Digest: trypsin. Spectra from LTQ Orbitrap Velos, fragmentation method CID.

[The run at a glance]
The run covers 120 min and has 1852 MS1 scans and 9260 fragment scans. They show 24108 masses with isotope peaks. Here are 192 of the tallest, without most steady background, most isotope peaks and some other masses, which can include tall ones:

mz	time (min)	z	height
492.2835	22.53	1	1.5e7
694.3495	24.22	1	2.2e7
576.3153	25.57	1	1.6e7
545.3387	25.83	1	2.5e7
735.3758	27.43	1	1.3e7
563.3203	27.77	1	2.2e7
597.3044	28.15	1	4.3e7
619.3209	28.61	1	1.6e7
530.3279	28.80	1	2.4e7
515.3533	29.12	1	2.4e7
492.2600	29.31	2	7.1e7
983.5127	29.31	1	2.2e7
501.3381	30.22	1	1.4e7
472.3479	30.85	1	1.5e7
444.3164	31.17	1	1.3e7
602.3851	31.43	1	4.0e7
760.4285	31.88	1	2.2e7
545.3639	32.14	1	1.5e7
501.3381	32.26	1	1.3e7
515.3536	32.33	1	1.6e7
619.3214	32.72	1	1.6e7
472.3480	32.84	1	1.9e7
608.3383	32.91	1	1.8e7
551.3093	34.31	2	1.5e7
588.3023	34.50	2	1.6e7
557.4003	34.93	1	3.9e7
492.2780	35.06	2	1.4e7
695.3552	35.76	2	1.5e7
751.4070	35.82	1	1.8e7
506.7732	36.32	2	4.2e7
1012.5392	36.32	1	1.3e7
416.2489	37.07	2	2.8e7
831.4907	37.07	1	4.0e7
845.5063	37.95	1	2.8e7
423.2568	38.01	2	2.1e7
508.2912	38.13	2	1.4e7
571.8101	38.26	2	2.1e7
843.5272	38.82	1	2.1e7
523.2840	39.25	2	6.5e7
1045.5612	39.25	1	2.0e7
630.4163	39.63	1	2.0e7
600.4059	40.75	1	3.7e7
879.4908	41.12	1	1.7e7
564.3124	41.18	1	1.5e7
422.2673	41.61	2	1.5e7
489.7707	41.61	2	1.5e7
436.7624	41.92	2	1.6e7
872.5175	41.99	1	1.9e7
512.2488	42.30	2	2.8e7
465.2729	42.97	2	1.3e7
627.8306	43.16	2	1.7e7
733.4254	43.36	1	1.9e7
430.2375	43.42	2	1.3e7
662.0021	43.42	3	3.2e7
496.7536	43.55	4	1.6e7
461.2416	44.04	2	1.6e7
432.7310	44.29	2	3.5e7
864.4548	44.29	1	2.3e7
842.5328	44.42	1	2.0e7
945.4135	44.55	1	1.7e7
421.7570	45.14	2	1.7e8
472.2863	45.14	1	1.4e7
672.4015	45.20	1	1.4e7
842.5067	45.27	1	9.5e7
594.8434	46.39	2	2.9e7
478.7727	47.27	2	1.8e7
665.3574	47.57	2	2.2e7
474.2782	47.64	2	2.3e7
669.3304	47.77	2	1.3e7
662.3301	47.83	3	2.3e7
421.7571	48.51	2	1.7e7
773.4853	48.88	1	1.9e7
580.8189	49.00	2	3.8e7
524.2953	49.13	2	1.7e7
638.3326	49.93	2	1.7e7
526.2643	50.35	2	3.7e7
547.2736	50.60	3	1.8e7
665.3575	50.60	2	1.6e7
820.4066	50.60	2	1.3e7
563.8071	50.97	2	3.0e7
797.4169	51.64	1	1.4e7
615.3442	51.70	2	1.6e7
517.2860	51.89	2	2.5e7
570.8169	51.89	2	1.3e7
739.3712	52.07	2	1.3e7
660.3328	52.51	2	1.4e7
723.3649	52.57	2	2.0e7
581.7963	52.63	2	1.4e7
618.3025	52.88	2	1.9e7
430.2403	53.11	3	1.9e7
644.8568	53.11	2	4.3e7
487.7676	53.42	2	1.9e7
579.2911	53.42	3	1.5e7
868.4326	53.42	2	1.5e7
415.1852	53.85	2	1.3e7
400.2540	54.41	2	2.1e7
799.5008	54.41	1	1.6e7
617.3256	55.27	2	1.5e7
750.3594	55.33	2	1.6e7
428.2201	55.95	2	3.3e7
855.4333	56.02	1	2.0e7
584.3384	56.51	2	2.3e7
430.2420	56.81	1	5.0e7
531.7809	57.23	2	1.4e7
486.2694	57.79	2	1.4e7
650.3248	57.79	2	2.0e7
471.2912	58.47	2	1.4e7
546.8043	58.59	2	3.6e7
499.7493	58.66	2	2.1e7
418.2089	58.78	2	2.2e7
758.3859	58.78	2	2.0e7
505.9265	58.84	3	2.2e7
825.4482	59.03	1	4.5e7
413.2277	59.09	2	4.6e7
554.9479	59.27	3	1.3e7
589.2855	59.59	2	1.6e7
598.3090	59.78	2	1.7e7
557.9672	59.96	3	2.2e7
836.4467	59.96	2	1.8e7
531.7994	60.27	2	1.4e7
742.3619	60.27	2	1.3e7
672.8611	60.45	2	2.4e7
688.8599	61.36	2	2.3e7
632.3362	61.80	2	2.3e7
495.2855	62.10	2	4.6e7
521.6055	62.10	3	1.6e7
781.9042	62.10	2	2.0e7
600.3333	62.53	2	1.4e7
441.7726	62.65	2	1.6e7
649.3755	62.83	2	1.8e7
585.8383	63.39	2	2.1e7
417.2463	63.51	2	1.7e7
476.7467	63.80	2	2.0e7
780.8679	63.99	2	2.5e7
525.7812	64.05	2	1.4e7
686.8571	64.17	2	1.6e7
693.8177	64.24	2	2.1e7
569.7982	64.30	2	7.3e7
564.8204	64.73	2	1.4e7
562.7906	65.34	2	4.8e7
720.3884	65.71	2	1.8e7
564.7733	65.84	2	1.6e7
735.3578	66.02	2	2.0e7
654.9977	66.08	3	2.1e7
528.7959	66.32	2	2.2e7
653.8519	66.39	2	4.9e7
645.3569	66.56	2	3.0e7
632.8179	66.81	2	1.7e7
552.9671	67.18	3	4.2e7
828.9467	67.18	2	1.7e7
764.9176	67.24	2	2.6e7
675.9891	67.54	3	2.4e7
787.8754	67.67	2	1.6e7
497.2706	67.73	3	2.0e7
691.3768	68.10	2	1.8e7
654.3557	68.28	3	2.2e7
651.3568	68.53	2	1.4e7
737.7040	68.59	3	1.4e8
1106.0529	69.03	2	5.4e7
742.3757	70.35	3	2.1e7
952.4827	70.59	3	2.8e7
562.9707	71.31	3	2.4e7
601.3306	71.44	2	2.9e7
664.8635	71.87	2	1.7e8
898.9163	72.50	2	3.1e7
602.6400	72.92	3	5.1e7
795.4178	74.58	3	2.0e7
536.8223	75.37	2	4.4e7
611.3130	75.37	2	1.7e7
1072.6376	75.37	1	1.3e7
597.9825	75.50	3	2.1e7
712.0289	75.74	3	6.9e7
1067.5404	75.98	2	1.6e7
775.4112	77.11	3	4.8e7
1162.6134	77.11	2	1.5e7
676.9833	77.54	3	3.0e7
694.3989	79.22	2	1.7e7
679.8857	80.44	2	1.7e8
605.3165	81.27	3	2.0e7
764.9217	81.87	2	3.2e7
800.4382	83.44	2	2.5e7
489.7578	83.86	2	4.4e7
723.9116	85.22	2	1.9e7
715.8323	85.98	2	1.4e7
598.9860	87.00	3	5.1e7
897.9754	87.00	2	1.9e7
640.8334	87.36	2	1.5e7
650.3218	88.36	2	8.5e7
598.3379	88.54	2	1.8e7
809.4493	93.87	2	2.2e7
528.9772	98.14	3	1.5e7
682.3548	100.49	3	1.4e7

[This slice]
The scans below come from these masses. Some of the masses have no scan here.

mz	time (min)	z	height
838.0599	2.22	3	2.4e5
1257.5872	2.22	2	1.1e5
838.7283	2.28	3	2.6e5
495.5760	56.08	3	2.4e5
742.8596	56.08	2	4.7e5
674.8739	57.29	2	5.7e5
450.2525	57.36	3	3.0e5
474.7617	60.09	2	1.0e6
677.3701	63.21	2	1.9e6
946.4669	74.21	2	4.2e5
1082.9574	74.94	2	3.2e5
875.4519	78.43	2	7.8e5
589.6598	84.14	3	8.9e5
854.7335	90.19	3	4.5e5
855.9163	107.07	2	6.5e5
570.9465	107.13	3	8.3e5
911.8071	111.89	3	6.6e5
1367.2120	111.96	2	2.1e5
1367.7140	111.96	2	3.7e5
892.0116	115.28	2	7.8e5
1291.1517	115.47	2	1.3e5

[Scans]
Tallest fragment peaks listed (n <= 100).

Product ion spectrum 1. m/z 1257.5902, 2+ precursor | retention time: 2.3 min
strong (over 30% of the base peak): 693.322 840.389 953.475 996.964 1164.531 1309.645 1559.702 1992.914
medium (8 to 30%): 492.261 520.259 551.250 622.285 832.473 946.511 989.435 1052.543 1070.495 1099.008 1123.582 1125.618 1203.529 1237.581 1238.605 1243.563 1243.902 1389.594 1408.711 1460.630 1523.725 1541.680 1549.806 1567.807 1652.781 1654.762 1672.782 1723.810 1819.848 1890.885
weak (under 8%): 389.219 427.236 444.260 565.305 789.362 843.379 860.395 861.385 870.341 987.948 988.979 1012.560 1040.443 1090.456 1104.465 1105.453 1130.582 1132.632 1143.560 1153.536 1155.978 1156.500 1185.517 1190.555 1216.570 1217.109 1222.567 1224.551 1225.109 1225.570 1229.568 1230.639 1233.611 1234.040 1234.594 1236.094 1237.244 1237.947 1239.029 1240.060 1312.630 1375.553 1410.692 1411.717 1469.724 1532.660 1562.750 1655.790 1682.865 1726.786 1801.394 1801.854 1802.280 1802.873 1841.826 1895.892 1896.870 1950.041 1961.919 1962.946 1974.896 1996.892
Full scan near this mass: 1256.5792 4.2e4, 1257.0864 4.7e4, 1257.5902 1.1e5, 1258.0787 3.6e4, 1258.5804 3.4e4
Labelled peaks: 551.25 -> y5, 622.29 -> y6, 693.32 -> y7, 840.39 -> y8, 953.48 -> y9, 1052.54 -> y10, 1123.58 -> y11, 1238.61 -> y12, 1309.65 -> y13, 1408.71 -> y14, 1523.73 -> y15, 1652.78 -> y16, 1723.81 -> y17, 1992.91 -> y20, 996.96 -> y20^2+, 1070.50 -> y21^2+, 1099.01 -> y22^2+, 1164.53 -> y23^2+, 520.26 -> b5, 789.36 -> b8, 860.40 -> b9, 989.44 -> b10, 1104.47 -> b11, 1203.53 -> b12, 1389.59 -> b14, 1460.63 -> b15, 1559.70 -> b16, 1672.78 -> b17, 1819.85 -> b18, 1890.89 -> b19, 1961.92 -> b20, 1974.90 -> y20-18, 987.95 -> y20-18^2+, 1185.52 -> b12-18, 1541.68 -> b16-18, 1654.76 -> b17-18, 1801.85 -> b18-18, 492.26 -> a5
Suggested sequence: IAMGFPGDAEDVADAVLFAASDMAK at M+2 99%

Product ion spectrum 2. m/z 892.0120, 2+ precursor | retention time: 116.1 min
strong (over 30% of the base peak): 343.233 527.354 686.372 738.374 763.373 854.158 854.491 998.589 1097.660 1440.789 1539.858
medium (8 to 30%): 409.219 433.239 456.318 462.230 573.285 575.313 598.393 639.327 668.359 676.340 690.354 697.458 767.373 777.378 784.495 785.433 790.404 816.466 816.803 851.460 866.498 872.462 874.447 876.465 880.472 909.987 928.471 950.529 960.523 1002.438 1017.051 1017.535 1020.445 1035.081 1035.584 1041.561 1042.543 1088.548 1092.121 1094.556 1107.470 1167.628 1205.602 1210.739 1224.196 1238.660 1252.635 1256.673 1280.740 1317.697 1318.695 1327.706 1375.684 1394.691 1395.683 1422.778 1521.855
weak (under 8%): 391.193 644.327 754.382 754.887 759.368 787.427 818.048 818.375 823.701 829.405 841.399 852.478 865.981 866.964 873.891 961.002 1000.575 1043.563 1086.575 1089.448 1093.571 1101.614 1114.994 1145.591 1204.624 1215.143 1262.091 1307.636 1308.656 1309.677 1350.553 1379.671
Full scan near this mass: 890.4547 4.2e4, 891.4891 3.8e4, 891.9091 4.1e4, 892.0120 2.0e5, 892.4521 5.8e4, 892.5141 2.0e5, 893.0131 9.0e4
Labelled peaks: 343.23 -> y3, 456.32 -> y4, 527.35 -> y5, 598.39 -> y6, 697.46 -> y7, 784.50 -> y8, 998.59 -> y10, 1097.66 -> y11, 1210.74 -> y12, 573.29 -> b6, 686.37 -> b7, 785.43 -> b8, 1086.58 -> b11, 1256.67 -> b13, 1327.71 -> b14, 1440.79 -> b15, 1539.86 -> b16, 668.36 -> b7-18, 866.50 -> b9-18, 1167.63 -> b12-18, 1238.66 -> b13-18, 1422.78 -> b15-18, 1521.86 -> b16-18
Suggested sequence: SGSLDLIVVDSVAALVPK 99%

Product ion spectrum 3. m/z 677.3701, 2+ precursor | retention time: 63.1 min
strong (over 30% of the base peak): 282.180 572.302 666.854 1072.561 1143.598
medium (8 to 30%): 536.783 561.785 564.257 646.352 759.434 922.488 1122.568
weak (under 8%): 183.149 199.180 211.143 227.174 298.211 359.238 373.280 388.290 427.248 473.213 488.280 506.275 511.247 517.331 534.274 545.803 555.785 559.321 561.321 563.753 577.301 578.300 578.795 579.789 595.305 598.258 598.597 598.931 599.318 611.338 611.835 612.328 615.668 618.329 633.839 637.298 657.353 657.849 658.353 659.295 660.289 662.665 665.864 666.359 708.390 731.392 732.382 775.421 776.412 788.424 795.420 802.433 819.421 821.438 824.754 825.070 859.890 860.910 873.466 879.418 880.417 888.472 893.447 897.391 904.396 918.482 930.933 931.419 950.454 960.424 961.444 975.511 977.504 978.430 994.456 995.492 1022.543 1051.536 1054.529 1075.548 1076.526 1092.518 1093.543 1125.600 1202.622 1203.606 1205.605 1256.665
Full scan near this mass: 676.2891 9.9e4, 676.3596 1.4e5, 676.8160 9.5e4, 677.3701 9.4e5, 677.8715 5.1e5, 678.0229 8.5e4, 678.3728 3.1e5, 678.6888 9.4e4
Labelled peaks: 359.24 -> y3, 488.28 -> y4, 559.32 -> y5, 646.35 -> y6, 759.43 -> y7, 888.47 -> y8, 975.51 -> y9, 1072.56 -> y10, 536.78 -> y10^2+, 1143.60 -> y11, 572.30 -> y11^2+, 1256.67 -> y12, 211.14 -> b2, 282.18 -> b3, 595.31 -> b6, 708.39 -> b7, 795.42 -> b8, 995.49 -> b10, 1125.60 -> y11-18, 577.30 -> b6-18, 183.15 -> a2
Suggested sequence: PIAPSELSAEIAR 99%

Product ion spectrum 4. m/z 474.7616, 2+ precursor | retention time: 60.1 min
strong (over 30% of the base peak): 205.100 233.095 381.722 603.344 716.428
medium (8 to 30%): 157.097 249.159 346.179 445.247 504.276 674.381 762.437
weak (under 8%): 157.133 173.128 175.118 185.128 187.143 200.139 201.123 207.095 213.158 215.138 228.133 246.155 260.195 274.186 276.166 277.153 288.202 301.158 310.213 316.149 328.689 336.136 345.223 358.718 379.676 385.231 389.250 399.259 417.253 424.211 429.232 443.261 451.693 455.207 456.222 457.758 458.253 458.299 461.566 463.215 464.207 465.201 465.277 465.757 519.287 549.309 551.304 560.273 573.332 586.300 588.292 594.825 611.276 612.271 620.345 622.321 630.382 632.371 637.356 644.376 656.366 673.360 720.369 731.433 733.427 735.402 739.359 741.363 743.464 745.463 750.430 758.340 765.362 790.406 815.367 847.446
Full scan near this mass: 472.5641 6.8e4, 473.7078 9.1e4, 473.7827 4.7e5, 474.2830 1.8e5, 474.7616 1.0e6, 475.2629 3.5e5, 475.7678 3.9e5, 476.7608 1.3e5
Labelled peaks: 175.12 -> y1, 276.17 -> y2, 389.25 -> y3, 504.28 -> y4, 603.34 -> y5, 716.43 -> y6, 358.72 -> y6^2+, 233.10 -> b2, 346.18 -> b3, 445.25 -> b4, 560.27 -> b5, 673.36 -> b6, 205.10 -> a2, 417.25 -> a4, 465.76 -> p-18^2+, 187.14 -> int IT-28, 213.16 -> int LV, 215.14 -> int IT, 429.23 -> int VN(deam)IT
Suggested sequence: TMLVN(deam)ITR 99%

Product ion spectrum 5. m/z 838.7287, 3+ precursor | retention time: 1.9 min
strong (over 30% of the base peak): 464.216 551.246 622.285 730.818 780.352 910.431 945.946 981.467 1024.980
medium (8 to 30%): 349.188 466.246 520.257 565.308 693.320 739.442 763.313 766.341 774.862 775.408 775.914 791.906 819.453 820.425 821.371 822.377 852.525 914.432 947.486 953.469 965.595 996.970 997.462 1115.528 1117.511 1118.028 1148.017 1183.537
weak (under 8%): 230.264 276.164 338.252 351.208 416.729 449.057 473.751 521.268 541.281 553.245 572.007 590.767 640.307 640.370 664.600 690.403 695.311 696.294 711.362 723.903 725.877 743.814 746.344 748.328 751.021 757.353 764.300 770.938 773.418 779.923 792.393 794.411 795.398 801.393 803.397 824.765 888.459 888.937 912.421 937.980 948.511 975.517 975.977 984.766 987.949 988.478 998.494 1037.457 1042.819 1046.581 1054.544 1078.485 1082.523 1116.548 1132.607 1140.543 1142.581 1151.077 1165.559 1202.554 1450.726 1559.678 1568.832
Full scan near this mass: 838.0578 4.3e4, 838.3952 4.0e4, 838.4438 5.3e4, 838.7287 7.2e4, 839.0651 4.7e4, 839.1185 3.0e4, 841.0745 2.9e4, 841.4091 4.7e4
Labelled peaks: 349.19 -> y3, 464.22 -> y4, 551.25 -> y5, 622.29 -> y6, 693.32 -> y7, 953.47 -> y9, 996.97 -> y20^2+, 520.26 -> b5, 1559.68 -> b16, 822.38 -> y8-18, 987.95 -> y20-18^2+
Suggested sequence: IAMGFPGDAEDVADAVLFAASDMAK at M+2 90%

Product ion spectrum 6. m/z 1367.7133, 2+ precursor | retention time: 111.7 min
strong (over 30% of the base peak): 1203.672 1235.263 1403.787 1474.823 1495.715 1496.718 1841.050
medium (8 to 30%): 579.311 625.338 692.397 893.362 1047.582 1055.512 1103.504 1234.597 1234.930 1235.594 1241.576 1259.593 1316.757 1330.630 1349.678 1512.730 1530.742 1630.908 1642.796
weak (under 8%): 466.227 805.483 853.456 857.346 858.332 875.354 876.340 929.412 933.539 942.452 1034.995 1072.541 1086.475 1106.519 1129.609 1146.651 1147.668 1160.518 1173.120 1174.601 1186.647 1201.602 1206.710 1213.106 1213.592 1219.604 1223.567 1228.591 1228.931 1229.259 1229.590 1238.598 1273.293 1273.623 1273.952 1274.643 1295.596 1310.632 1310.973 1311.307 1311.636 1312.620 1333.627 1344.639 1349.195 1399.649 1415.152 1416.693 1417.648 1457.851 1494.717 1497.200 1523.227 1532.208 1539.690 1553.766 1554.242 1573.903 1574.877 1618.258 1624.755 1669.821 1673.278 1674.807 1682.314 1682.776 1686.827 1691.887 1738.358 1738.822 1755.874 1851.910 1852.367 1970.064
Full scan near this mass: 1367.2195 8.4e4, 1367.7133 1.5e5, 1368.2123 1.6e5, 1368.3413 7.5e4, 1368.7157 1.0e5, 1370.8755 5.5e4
Labelled peaks: 466.23 -> y4, 579.31 -> y5, 692.40 -> y6, 805.48 -> y7, 933.54 -> y8, 1047.58 -> y9, 1146.65 -> y10, 1203.67 -> y11, 1316.76 -> y12, 1403.79 -> y13, 1474.82 -> y14, 1573.90 -> y15, 1630.91 -> y16, 1841.05 -> y18, 1129.61 -> y22^2+, 1173.12 -> y23^2+, 893.36 -> b9, 1103.50 -> b11, 1160.52 -> b12, 1259.59 -> b13, 1330.63 -> b14, 1417.65 -> b15, 1530.74 -> b16, 1686.83 -> b18, 1186.65 -> y11-17, 875.35 -> b9-18, 876.34 -> b9-17, 1086.48 -> b11-17, 1241.58 -> b13-18, 1312.62 -> b14-18, 1399.65 -> b15-18, 1512.73 -> b16-18, 1669.82 -> b18-17
Suggested sequence: MGSISSSNEPLGVASIGVNQLLLDFGK at M+1 99%

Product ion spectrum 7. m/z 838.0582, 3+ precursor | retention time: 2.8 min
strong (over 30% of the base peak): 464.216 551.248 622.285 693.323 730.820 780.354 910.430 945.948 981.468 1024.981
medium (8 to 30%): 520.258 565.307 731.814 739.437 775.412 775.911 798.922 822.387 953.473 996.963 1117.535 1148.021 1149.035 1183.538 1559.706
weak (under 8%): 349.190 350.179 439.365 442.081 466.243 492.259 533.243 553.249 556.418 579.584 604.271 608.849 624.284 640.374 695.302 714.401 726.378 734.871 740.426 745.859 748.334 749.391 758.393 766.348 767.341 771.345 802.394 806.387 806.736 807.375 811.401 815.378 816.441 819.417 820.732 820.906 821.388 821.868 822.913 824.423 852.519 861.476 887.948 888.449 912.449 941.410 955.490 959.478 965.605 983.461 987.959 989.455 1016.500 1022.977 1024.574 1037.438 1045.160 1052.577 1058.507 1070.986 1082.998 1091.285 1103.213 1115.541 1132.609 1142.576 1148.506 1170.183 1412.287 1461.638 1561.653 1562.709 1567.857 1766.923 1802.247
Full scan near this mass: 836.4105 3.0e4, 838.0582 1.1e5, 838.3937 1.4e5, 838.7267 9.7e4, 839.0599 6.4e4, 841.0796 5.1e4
Labelled peaks: 349.19 -> y3, 464.22 -> y4, 551.25 -> y5, 622.29 -> y6, 693.32 -> y7, 953.47 -> y9, 996.96 -> y20^2+, 520.26 -> b5, 1559.71 -> b16, 533.24 -> y5-18, 604.27 -> y6-18, 822.39 -> y8-18, 987.96 -> y20-18^2+, 771.35 -> b8-18
Suggested sequence: IAMGFPGDAEDVADAVLFAASDMAK 90%

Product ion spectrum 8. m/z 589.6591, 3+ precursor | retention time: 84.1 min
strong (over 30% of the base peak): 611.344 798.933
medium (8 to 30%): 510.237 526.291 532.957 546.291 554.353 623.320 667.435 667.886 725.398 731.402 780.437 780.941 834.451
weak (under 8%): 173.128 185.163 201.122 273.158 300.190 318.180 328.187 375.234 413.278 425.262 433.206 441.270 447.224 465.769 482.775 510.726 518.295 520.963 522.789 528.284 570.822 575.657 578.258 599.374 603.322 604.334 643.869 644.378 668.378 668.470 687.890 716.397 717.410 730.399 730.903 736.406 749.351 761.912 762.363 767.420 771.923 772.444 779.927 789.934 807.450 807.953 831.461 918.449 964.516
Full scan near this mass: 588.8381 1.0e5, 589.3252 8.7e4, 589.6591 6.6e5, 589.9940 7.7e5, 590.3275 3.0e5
Labelled peaks: 599.37 -> y5, 300.19 -> y5^2+, 425.26 -> y7^2+, 482.78 -> y8^2+, 526.29 -> y9^2+, 611.34 -> y11^2+, 667.89 -> y12^2+, 725.40 -> y13^2+, 798.93 -> y14^2+, 532.96 -> y14^3+, 834.45 -> y15^2+, 318.18 -> b3, 433.21 -> b4, 546.29 -> b5, 716.40 -> b7, 918.45 -> b9, 789.93 -> y14-18^2+, 528.28 -> b5-18, 518.30 -> a5, 173.13 -> int IS-28, 201.12 -> int IS, 447.22 -> int AFDL
Suggested sequence: VAFDLGISDIHPEILK 99%

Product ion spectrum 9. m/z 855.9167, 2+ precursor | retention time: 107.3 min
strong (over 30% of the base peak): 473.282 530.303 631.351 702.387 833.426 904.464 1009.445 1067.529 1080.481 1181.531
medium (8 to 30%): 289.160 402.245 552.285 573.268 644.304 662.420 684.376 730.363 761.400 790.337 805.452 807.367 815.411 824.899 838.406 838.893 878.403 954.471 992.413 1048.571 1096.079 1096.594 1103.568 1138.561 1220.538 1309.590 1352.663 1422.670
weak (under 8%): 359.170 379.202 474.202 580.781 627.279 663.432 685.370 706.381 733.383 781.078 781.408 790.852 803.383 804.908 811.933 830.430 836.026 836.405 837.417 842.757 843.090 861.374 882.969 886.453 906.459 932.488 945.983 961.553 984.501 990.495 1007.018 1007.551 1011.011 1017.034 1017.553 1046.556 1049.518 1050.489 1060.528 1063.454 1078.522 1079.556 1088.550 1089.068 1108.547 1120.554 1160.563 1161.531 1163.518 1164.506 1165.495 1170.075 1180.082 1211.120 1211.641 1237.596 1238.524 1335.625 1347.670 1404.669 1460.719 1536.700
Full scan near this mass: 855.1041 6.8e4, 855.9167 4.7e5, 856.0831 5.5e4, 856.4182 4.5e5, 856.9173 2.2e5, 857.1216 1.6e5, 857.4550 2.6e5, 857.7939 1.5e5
Labelled peaks: 289.16 -> y2, 402.25 -> y3, 473.28 -> y4, 530.30 -> y5, 631.35 -> y6, 702.39 -> y7, 833.43 -> y8, 904.46 -> y9, 1067.53 -> y10, 1138.56 -> y11, 1352.66 -> y13, 733.38 -> y14^2+, 359.17 -> b3, 474.20 -> b4, 573.27 -> b5, 644.30 -> b6, 807.37 -> b7, 878.40 -> b8, 1009.45 -> b9, 1080.48 -> b10, 1181.53 -> b11, 1309.59 -> b13, 1422.67 -> b14, 1536.70 -> b15, 684.38 -> y7-18, 815.41 -> y8-18, 886.45 -> y9-18, 1049.52 -> y10-18, 1050.49 -> y10-17, 1120.55 -> y11-18, 1335.63 -> y13-17, 627.28 -> b6-17, 790.34 -> b7-17, 861.37 -> b8-17, 992.41 -> b9-17, 1063.45 -> b10-17, 1163.52 -> b11-18, 1164.51 -> b11-17, 1220.54 -> b12-18, 1404.67 -> b14-18
Suggested sequence: NMIDVAYAMATGALNR 99%

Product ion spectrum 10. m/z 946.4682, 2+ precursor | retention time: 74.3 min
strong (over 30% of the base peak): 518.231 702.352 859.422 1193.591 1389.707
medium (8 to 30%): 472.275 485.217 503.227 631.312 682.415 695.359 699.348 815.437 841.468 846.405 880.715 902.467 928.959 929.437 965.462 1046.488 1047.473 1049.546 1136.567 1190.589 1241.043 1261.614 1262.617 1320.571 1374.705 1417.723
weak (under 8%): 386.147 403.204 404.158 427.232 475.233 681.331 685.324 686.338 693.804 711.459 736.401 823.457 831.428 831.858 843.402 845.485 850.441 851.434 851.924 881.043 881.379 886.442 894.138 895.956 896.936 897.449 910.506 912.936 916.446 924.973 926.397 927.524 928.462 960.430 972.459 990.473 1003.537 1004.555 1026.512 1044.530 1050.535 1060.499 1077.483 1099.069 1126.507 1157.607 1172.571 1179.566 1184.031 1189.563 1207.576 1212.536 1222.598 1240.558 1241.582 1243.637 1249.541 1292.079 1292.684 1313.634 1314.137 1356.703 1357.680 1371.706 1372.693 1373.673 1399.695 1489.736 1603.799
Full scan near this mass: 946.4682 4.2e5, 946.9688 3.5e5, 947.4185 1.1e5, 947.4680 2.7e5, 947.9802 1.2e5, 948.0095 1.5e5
Labelled peaks: 403.20 -> y3, 518.23 -> y4, 631.31 -> y5, 702.35 -> y6, 815.44 -> y7, 902.47 -> y8, 1049.55 -> y9, 1136.57 -> y10, 1193.59 -> y11, 1389.71 -> y13, 695.36 -> y13^2+, 846.41 -> y17^2+, 896.94 -> y18^2+, 503.23 -> b6, 699.35 -> b8, 843.40 -> b10, 990.47 -> b11, 1190.59 -> b13, 1261.61 -> b14, 1374.71 -> b15, 1489.74 -> b16, 685.32 -> y6-17, 1371.71 -> y13-18, 1372.69 -> y13-17, 485.22 -> b6-18, 681.33 -> b8-18, 972.46 -> b11-18, 1172.57 -> b13-18, 1356.70 -> b15-18, 475.23 -> a6, 1262.62 -> b14 isotope
Suggested sequence: VTGGGMPVGSFSLAIN(deam)NNR 90%; VTGGGMPVGSFSLAINNN(deam)R 5%

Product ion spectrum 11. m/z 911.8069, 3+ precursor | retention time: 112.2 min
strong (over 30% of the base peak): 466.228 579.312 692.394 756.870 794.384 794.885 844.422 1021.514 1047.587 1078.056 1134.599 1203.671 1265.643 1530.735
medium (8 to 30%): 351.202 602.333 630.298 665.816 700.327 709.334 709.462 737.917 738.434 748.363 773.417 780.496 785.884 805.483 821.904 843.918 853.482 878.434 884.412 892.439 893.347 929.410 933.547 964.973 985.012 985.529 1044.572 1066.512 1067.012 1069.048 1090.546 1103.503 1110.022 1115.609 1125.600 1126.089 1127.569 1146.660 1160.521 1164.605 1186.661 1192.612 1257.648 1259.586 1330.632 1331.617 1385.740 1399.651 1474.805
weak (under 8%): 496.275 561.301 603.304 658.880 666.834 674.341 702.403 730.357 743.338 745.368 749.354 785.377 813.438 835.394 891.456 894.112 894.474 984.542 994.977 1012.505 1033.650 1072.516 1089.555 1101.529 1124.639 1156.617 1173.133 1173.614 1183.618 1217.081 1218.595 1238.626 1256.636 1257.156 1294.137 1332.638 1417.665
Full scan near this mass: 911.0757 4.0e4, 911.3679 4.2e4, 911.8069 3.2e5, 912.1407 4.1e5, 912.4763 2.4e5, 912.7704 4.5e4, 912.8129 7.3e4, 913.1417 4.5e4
Labelled peaks: 351.20 -> y3, 466.23 -> y4, 579.31 -> y5, 692.39 -> y6, 805.48 -> y7, 933.55 -> y8, 1047.59 -> y9, 1146.66 -> y10, 1203.67 -> y11, 602.33 -> y11^2+, 658.88 -> y12^2+, 702.40 -> y13^2+, 1474.81 -> y14, 737.92 -> y14^2+, 1173.13 -> y23^2+, 1103.50 -> b11, 1160.52 -> b12, 1259.59 -> b13, 1330.63 -> b14, 1417.67 -> b15, 1530.74 -> b16, 561.30 -> y5-18, 1186.66 -> y11-17, 1164.61 -> y23-17^2+, 1399.65 -> b15-18
Suggested sequence: MGSISSSNEPLGVASIGVNQLLLDFGK 99%

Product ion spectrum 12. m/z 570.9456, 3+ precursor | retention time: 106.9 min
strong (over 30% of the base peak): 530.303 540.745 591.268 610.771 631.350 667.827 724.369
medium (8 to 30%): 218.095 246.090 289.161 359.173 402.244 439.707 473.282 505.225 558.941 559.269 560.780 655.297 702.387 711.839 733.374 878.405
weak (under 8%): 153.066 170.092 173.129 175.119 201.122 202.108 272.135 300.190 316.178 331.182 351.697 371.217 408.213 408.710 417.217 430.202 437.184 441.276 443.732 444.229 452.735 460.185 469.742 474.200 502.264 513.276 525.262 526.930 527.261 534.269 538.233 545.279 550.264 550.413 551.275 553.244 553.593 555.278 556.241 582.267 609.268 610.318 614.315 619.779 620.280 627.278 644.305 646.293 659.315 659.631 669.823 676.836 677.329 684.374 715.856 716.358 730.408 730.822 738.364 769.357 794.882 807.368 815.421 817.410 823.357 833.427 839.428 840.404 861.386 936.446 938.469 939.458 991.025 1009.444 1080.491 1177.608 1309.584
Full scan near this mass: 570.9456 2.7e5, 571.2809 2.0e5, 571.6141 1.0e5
Same neutral mass as scan 9, at another charge and at about the same time. Recurring here: that scan's y2, y3, y4, y5, y6, y7, y8 and y14^2+.
Labelled peaks: 175.12 -> y1, 289.16 -> y2, 402.24 -> y3, 473.28 -> y4, 530.30 -> y5, 631.35 -> y6, 316.18 -> y6^2+, 702.39 -> y7, 351.70 -> y7^2+, 833.43 -> y8, 417.22 -> y8^2+, 452.74 -> y9^2+, 534.27 -> y10^2+, 676.84 -> y13^2+, 733.37 -> y14^2+, 246.09 -> b2, 359.17 -> b3, 474.20 -> b4, 644.31 -> b6, 807.37 -> b7, 878.41 -> b8, 1009.44 -> b9, 1080.49 -> b10, 1309.58 -> b13, 272.14 -> y2-17, 513.28 -> y5-17, 684.37 -> y7-18, 815.42 -> y8-18, 408.21 -> y8-18^2+, 443.73 -> y9-18^2+, 525.26 -> y10-18^2+, 560.78 -> y11-18^2+, 610.32 -> y12-18^2+, 667.83 -> y13-18^2+, 724.37 -> y14-18^2+, 556.24 -> b5-17, 627.28 -> b6-17, 861.39 -> b8-17, 218.10 -> a2, 331.18 -> a3, 437.18 -> int AYAM, 444.23 -> y9-18^2+ isotope
Suggested sequence: NMIDVAYAMATGALNR 99%

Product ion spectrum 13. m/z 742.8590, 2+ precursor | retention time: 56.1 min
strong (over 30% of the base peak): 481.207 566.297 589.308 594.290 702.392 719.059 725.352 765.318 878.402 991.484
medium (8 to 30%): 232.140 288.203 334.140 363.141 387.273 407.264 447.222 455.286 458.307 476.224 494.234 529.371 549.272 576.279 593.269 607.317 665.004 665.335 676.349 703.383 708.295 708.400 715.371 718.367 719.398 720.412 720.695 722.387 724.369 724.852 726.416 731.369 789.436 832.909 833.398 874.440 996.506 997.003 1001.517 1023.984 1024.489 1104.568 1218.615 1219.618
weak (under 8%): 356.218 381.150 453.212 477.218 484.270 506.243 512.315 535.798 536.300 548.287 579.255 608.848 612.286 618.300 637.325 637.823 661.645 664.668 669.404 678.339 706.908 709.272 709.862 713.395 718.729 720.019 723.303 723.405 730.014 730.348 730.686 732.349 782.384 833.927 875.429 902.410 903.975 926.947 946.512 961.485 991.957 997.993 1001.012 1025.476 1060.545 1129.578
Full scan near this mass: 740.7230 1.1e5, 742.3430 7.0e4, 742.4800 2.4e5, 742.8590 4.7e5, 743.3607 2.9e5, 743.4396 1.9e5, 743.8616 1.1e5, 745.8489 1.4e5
Labelled peaks: 506.24 -> y4, 593.27 -> y5, 708.30 -> y6, 765.32 -> y7, 878.40 -> y8, 991.48 -> y9, 1104.57 -> y10, 1218.62 -> y11, 678.34 -> y12^2+, 381.15 -> b3, 494.23 -> b4, 607.32 -> b5, 363.14 -> b3-18, 476.22 -> b4-18, 589.31 -> b5-18, 702.39 -> b6-18, 874.44 -> b8-18, 875.43 -> b8-17, 1219.62 -> y11 isotope
Suggested sequence: Q(deam)HNLLIGDSMAER 99%

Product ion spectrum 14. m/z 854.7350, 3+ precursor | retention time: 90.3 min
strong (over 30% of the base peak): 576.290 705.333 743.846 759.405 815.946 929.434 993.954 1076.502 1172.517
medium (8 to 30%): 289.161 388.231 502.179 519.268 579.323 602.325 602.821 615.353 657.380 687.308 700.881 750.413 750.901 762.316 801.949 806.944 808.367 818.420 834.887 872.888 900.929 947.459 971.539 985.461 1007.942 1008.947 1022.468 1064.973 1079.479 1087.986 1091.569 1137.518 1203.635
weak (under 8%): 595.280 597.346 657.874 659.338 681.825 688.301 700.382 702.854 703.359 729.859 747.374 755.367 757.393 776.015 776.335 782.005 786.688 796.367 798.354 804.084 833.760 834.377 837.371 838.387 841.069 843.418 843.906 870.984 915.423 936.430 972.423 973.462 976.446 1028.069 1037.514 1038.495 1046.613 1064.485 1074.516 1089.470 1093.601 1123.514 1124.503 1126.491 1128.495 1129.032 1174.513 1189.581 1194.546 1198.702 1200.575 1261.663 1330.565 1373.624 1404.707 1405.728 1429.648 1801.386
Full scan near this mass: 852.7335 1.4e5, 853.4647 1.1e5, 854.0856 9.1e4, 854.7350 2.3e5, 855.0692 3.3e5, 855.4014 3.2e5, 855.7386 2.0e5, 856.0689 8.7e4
Labelled peaks: 289.16 -> y2, 388.23 -> y3, 519.27 -> y4, 576.29 -> y5, 705.33 -> y6, 818.42 -> y7, 947.46 -> y8, 1076.50 -> y9, 1189.58 -> y10, 900.93 -> y16^2+, 762.32 -> b7, 1373.62 -> b13, 687.31 -> b13^2+, 743.85 -> b14^2+, 808.37 -> b15^2+, 872.89 -> b16^2+, 929.43 -> b17^2+, 993.95 -> b18^2+, 1022.47 -> b19^2+, 1087.99 -> b20^2+, 1137.52 -> b21^2+, 1194.55 -> b22^2+, 688.30 -> y6-17, 843.42 -> y15-18^2+, 843.91 -> y15-17^2+, 1079.48 -> b20-17^2+, 1128.50 -> b21-18^2+
Suggested sequence: FDFSHGAPITDGQIEEIEGMVNR 99%

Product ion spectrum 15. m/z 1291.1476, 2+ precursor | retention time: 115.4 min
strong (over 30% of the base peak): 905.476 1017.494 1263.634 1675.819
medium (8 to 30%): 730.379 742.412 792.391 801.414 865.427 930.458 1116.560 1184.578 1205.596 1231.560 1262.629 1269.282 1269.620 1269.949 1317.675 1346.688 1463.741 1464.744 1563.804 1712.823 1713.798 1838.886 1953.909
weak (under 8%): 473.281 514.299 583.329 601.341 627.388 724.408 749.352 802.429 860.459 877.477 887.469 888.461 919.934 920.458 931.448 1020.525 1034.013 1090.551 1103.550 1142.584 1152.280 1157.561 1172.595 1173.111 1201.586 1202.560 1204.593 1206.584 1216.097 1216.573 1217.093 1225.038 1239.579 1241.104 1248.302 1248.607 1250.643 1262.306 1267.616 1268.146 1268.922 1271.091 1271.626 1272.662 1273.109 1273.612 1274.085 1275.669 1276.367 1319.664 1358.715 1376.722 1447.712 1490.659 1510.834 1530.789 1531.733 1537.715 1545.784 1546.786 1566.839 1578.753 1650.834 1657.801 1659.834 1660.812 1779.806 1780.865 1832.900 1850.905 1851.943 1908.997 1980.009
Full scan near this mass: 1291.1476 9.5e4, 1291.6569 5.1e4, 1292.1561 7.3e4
Labelled peaks: 473.28 -> y4, 601.34 -> y5, 730.38 -> y6, 801.41 -> y7, 930.46 -> y8, 1017.49 -> y9, 1116.56 -> y10, 1263.63 -> y11, 1376.72 -> y12, 1463.74 -> y13, 1578.75 -> y14, 1675.82 -> y15, 1838.89 -> y16, 919.93 -> y16^2+, 1953.91 -> y17, 1034.01 -> y18^2+, 1090.55 -> y19^2+, 1184.58 -> y21^2+, 1241.10 -> y22^2+, 514.30 -> b5, 627.39 -> b6, 742.41 -> b7, 905.48 -> b8, 1204.59 -> b11, 1317.68 -> b12, 1464.74 -> b13, 1563.80 -> b14, 1650.83 -> b15, 1850.91 -> b17, 1358.72 -> y12-18, 1657.80 -> y15-18, 724.41 -> b7-18, 887.47 -> b8-18, 1545.78 -> b14-18, 1832.90 -> b17-18, 877.48 -> a8, 1205.60 -> b11 isotope, 1546.79 -> b14-18 isotope
Suggested sequence: VLGMLLDYPDSLFVSEAEQLANR at M+1 90%

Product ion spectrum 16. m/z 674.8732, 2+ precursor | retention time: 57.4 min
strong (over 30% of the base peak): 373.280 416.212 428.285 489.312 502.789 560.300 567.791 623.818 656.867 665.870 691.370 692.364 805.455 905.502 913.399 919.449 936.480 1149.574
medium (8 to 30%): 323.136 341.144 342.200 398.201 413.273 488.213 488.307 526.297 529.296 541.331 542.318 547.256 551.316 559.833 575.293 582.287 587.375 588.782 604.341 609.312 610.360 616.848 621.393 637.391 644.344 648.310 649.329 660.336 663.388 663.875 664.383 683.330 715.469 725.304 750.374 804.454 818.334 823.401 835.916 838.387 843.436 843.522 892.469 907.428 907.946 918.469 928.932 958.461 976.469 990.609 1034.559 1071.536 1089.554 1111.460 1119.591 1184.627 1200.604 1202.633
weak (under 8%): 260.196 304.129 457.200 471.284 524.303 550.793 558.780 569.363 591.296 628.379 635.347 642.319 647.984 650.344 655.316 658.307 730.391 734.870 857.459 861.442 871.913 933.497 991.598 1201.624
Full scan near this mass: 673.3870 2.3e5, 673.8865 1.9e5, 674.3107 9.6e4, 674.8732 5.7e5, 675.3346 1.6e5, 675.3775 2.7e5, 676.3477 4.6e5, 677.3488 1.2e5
Labelled peaks: 260.20 -> y2, 373.28 -> y3, 488.31 -> y4, 587.38 -> y5, 715.47 -> y6, 843.52 -> y7, 559.83 -> y9^2+, 610.36 -> y10^2+, 861.44 -> b7, 976.47 -> b8, 1089.55 -> b9, 1202.63 -> b10, 471.28 -> y4-17, 569.36 -> y5-18, 551.32 -> y9-17^2+, 341.14 -> b3-18, 488.21 -> b4-18, 843.44 -> b7-18, 958.46 -> b8-18, 1071.54 -> b9-18, 1184.63 -> b10-18, 665.87 -> p-18^2+, 342.20 -> int DIL
Suggested sequence: Q(deam)TQFQKVDILK 99%

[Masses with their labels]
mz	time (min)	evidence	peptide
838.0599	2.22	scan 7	IAMGFPGDAEDVADAVLFAASDMAK
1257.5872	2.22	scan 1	IAMGFPGDAEDVADAVLFAASDMAK at M+2
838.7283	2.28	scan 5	IAMGFPGDAEDVADAVLFAASDMAK at M+2
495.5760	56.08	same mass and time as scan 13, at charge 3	Q(deam)HNLLIGDSMAER
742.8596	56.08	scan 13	Q(deam)HNLLIGDSMAER
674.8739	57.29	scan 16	Q(deam)TQFQKVDILK
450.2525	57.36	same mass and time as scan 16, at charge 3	Q(deam)TQFQKVDILK
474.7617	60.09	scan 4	TMLVN(deam)ITR
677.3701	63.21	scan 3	PIAPSELSAEIAR
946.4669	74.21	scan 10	VTGGGMPVGSFSLAIN(deam)NNR (site uncertain)
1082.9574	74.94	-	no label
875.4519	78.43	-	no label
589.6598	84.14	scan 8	VAFDLGISDIHPEILK
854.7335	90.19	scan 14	FDFSHGAPITDGQIEEIEGMVNR
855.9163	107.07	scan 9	NMIDVAYAMATGALNR
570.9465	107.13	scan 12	NMIDVAYAMATGALNR
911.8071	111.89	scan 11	MGSISSSNEPLGVASIGVNQLLLDFGK
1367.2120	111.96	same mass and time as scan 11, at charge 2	MGSISSSNEPLGVASIGVNQLLLDFGK
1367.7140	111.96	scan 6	MGSISSSNEPLGVASIGVNQLLLDFGK at M+1
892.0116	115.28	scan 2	SGSLDLIVVDSVAALVPK
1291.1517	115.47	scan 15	VLGMLLDYPDSLFVSEAEQLANR at M+1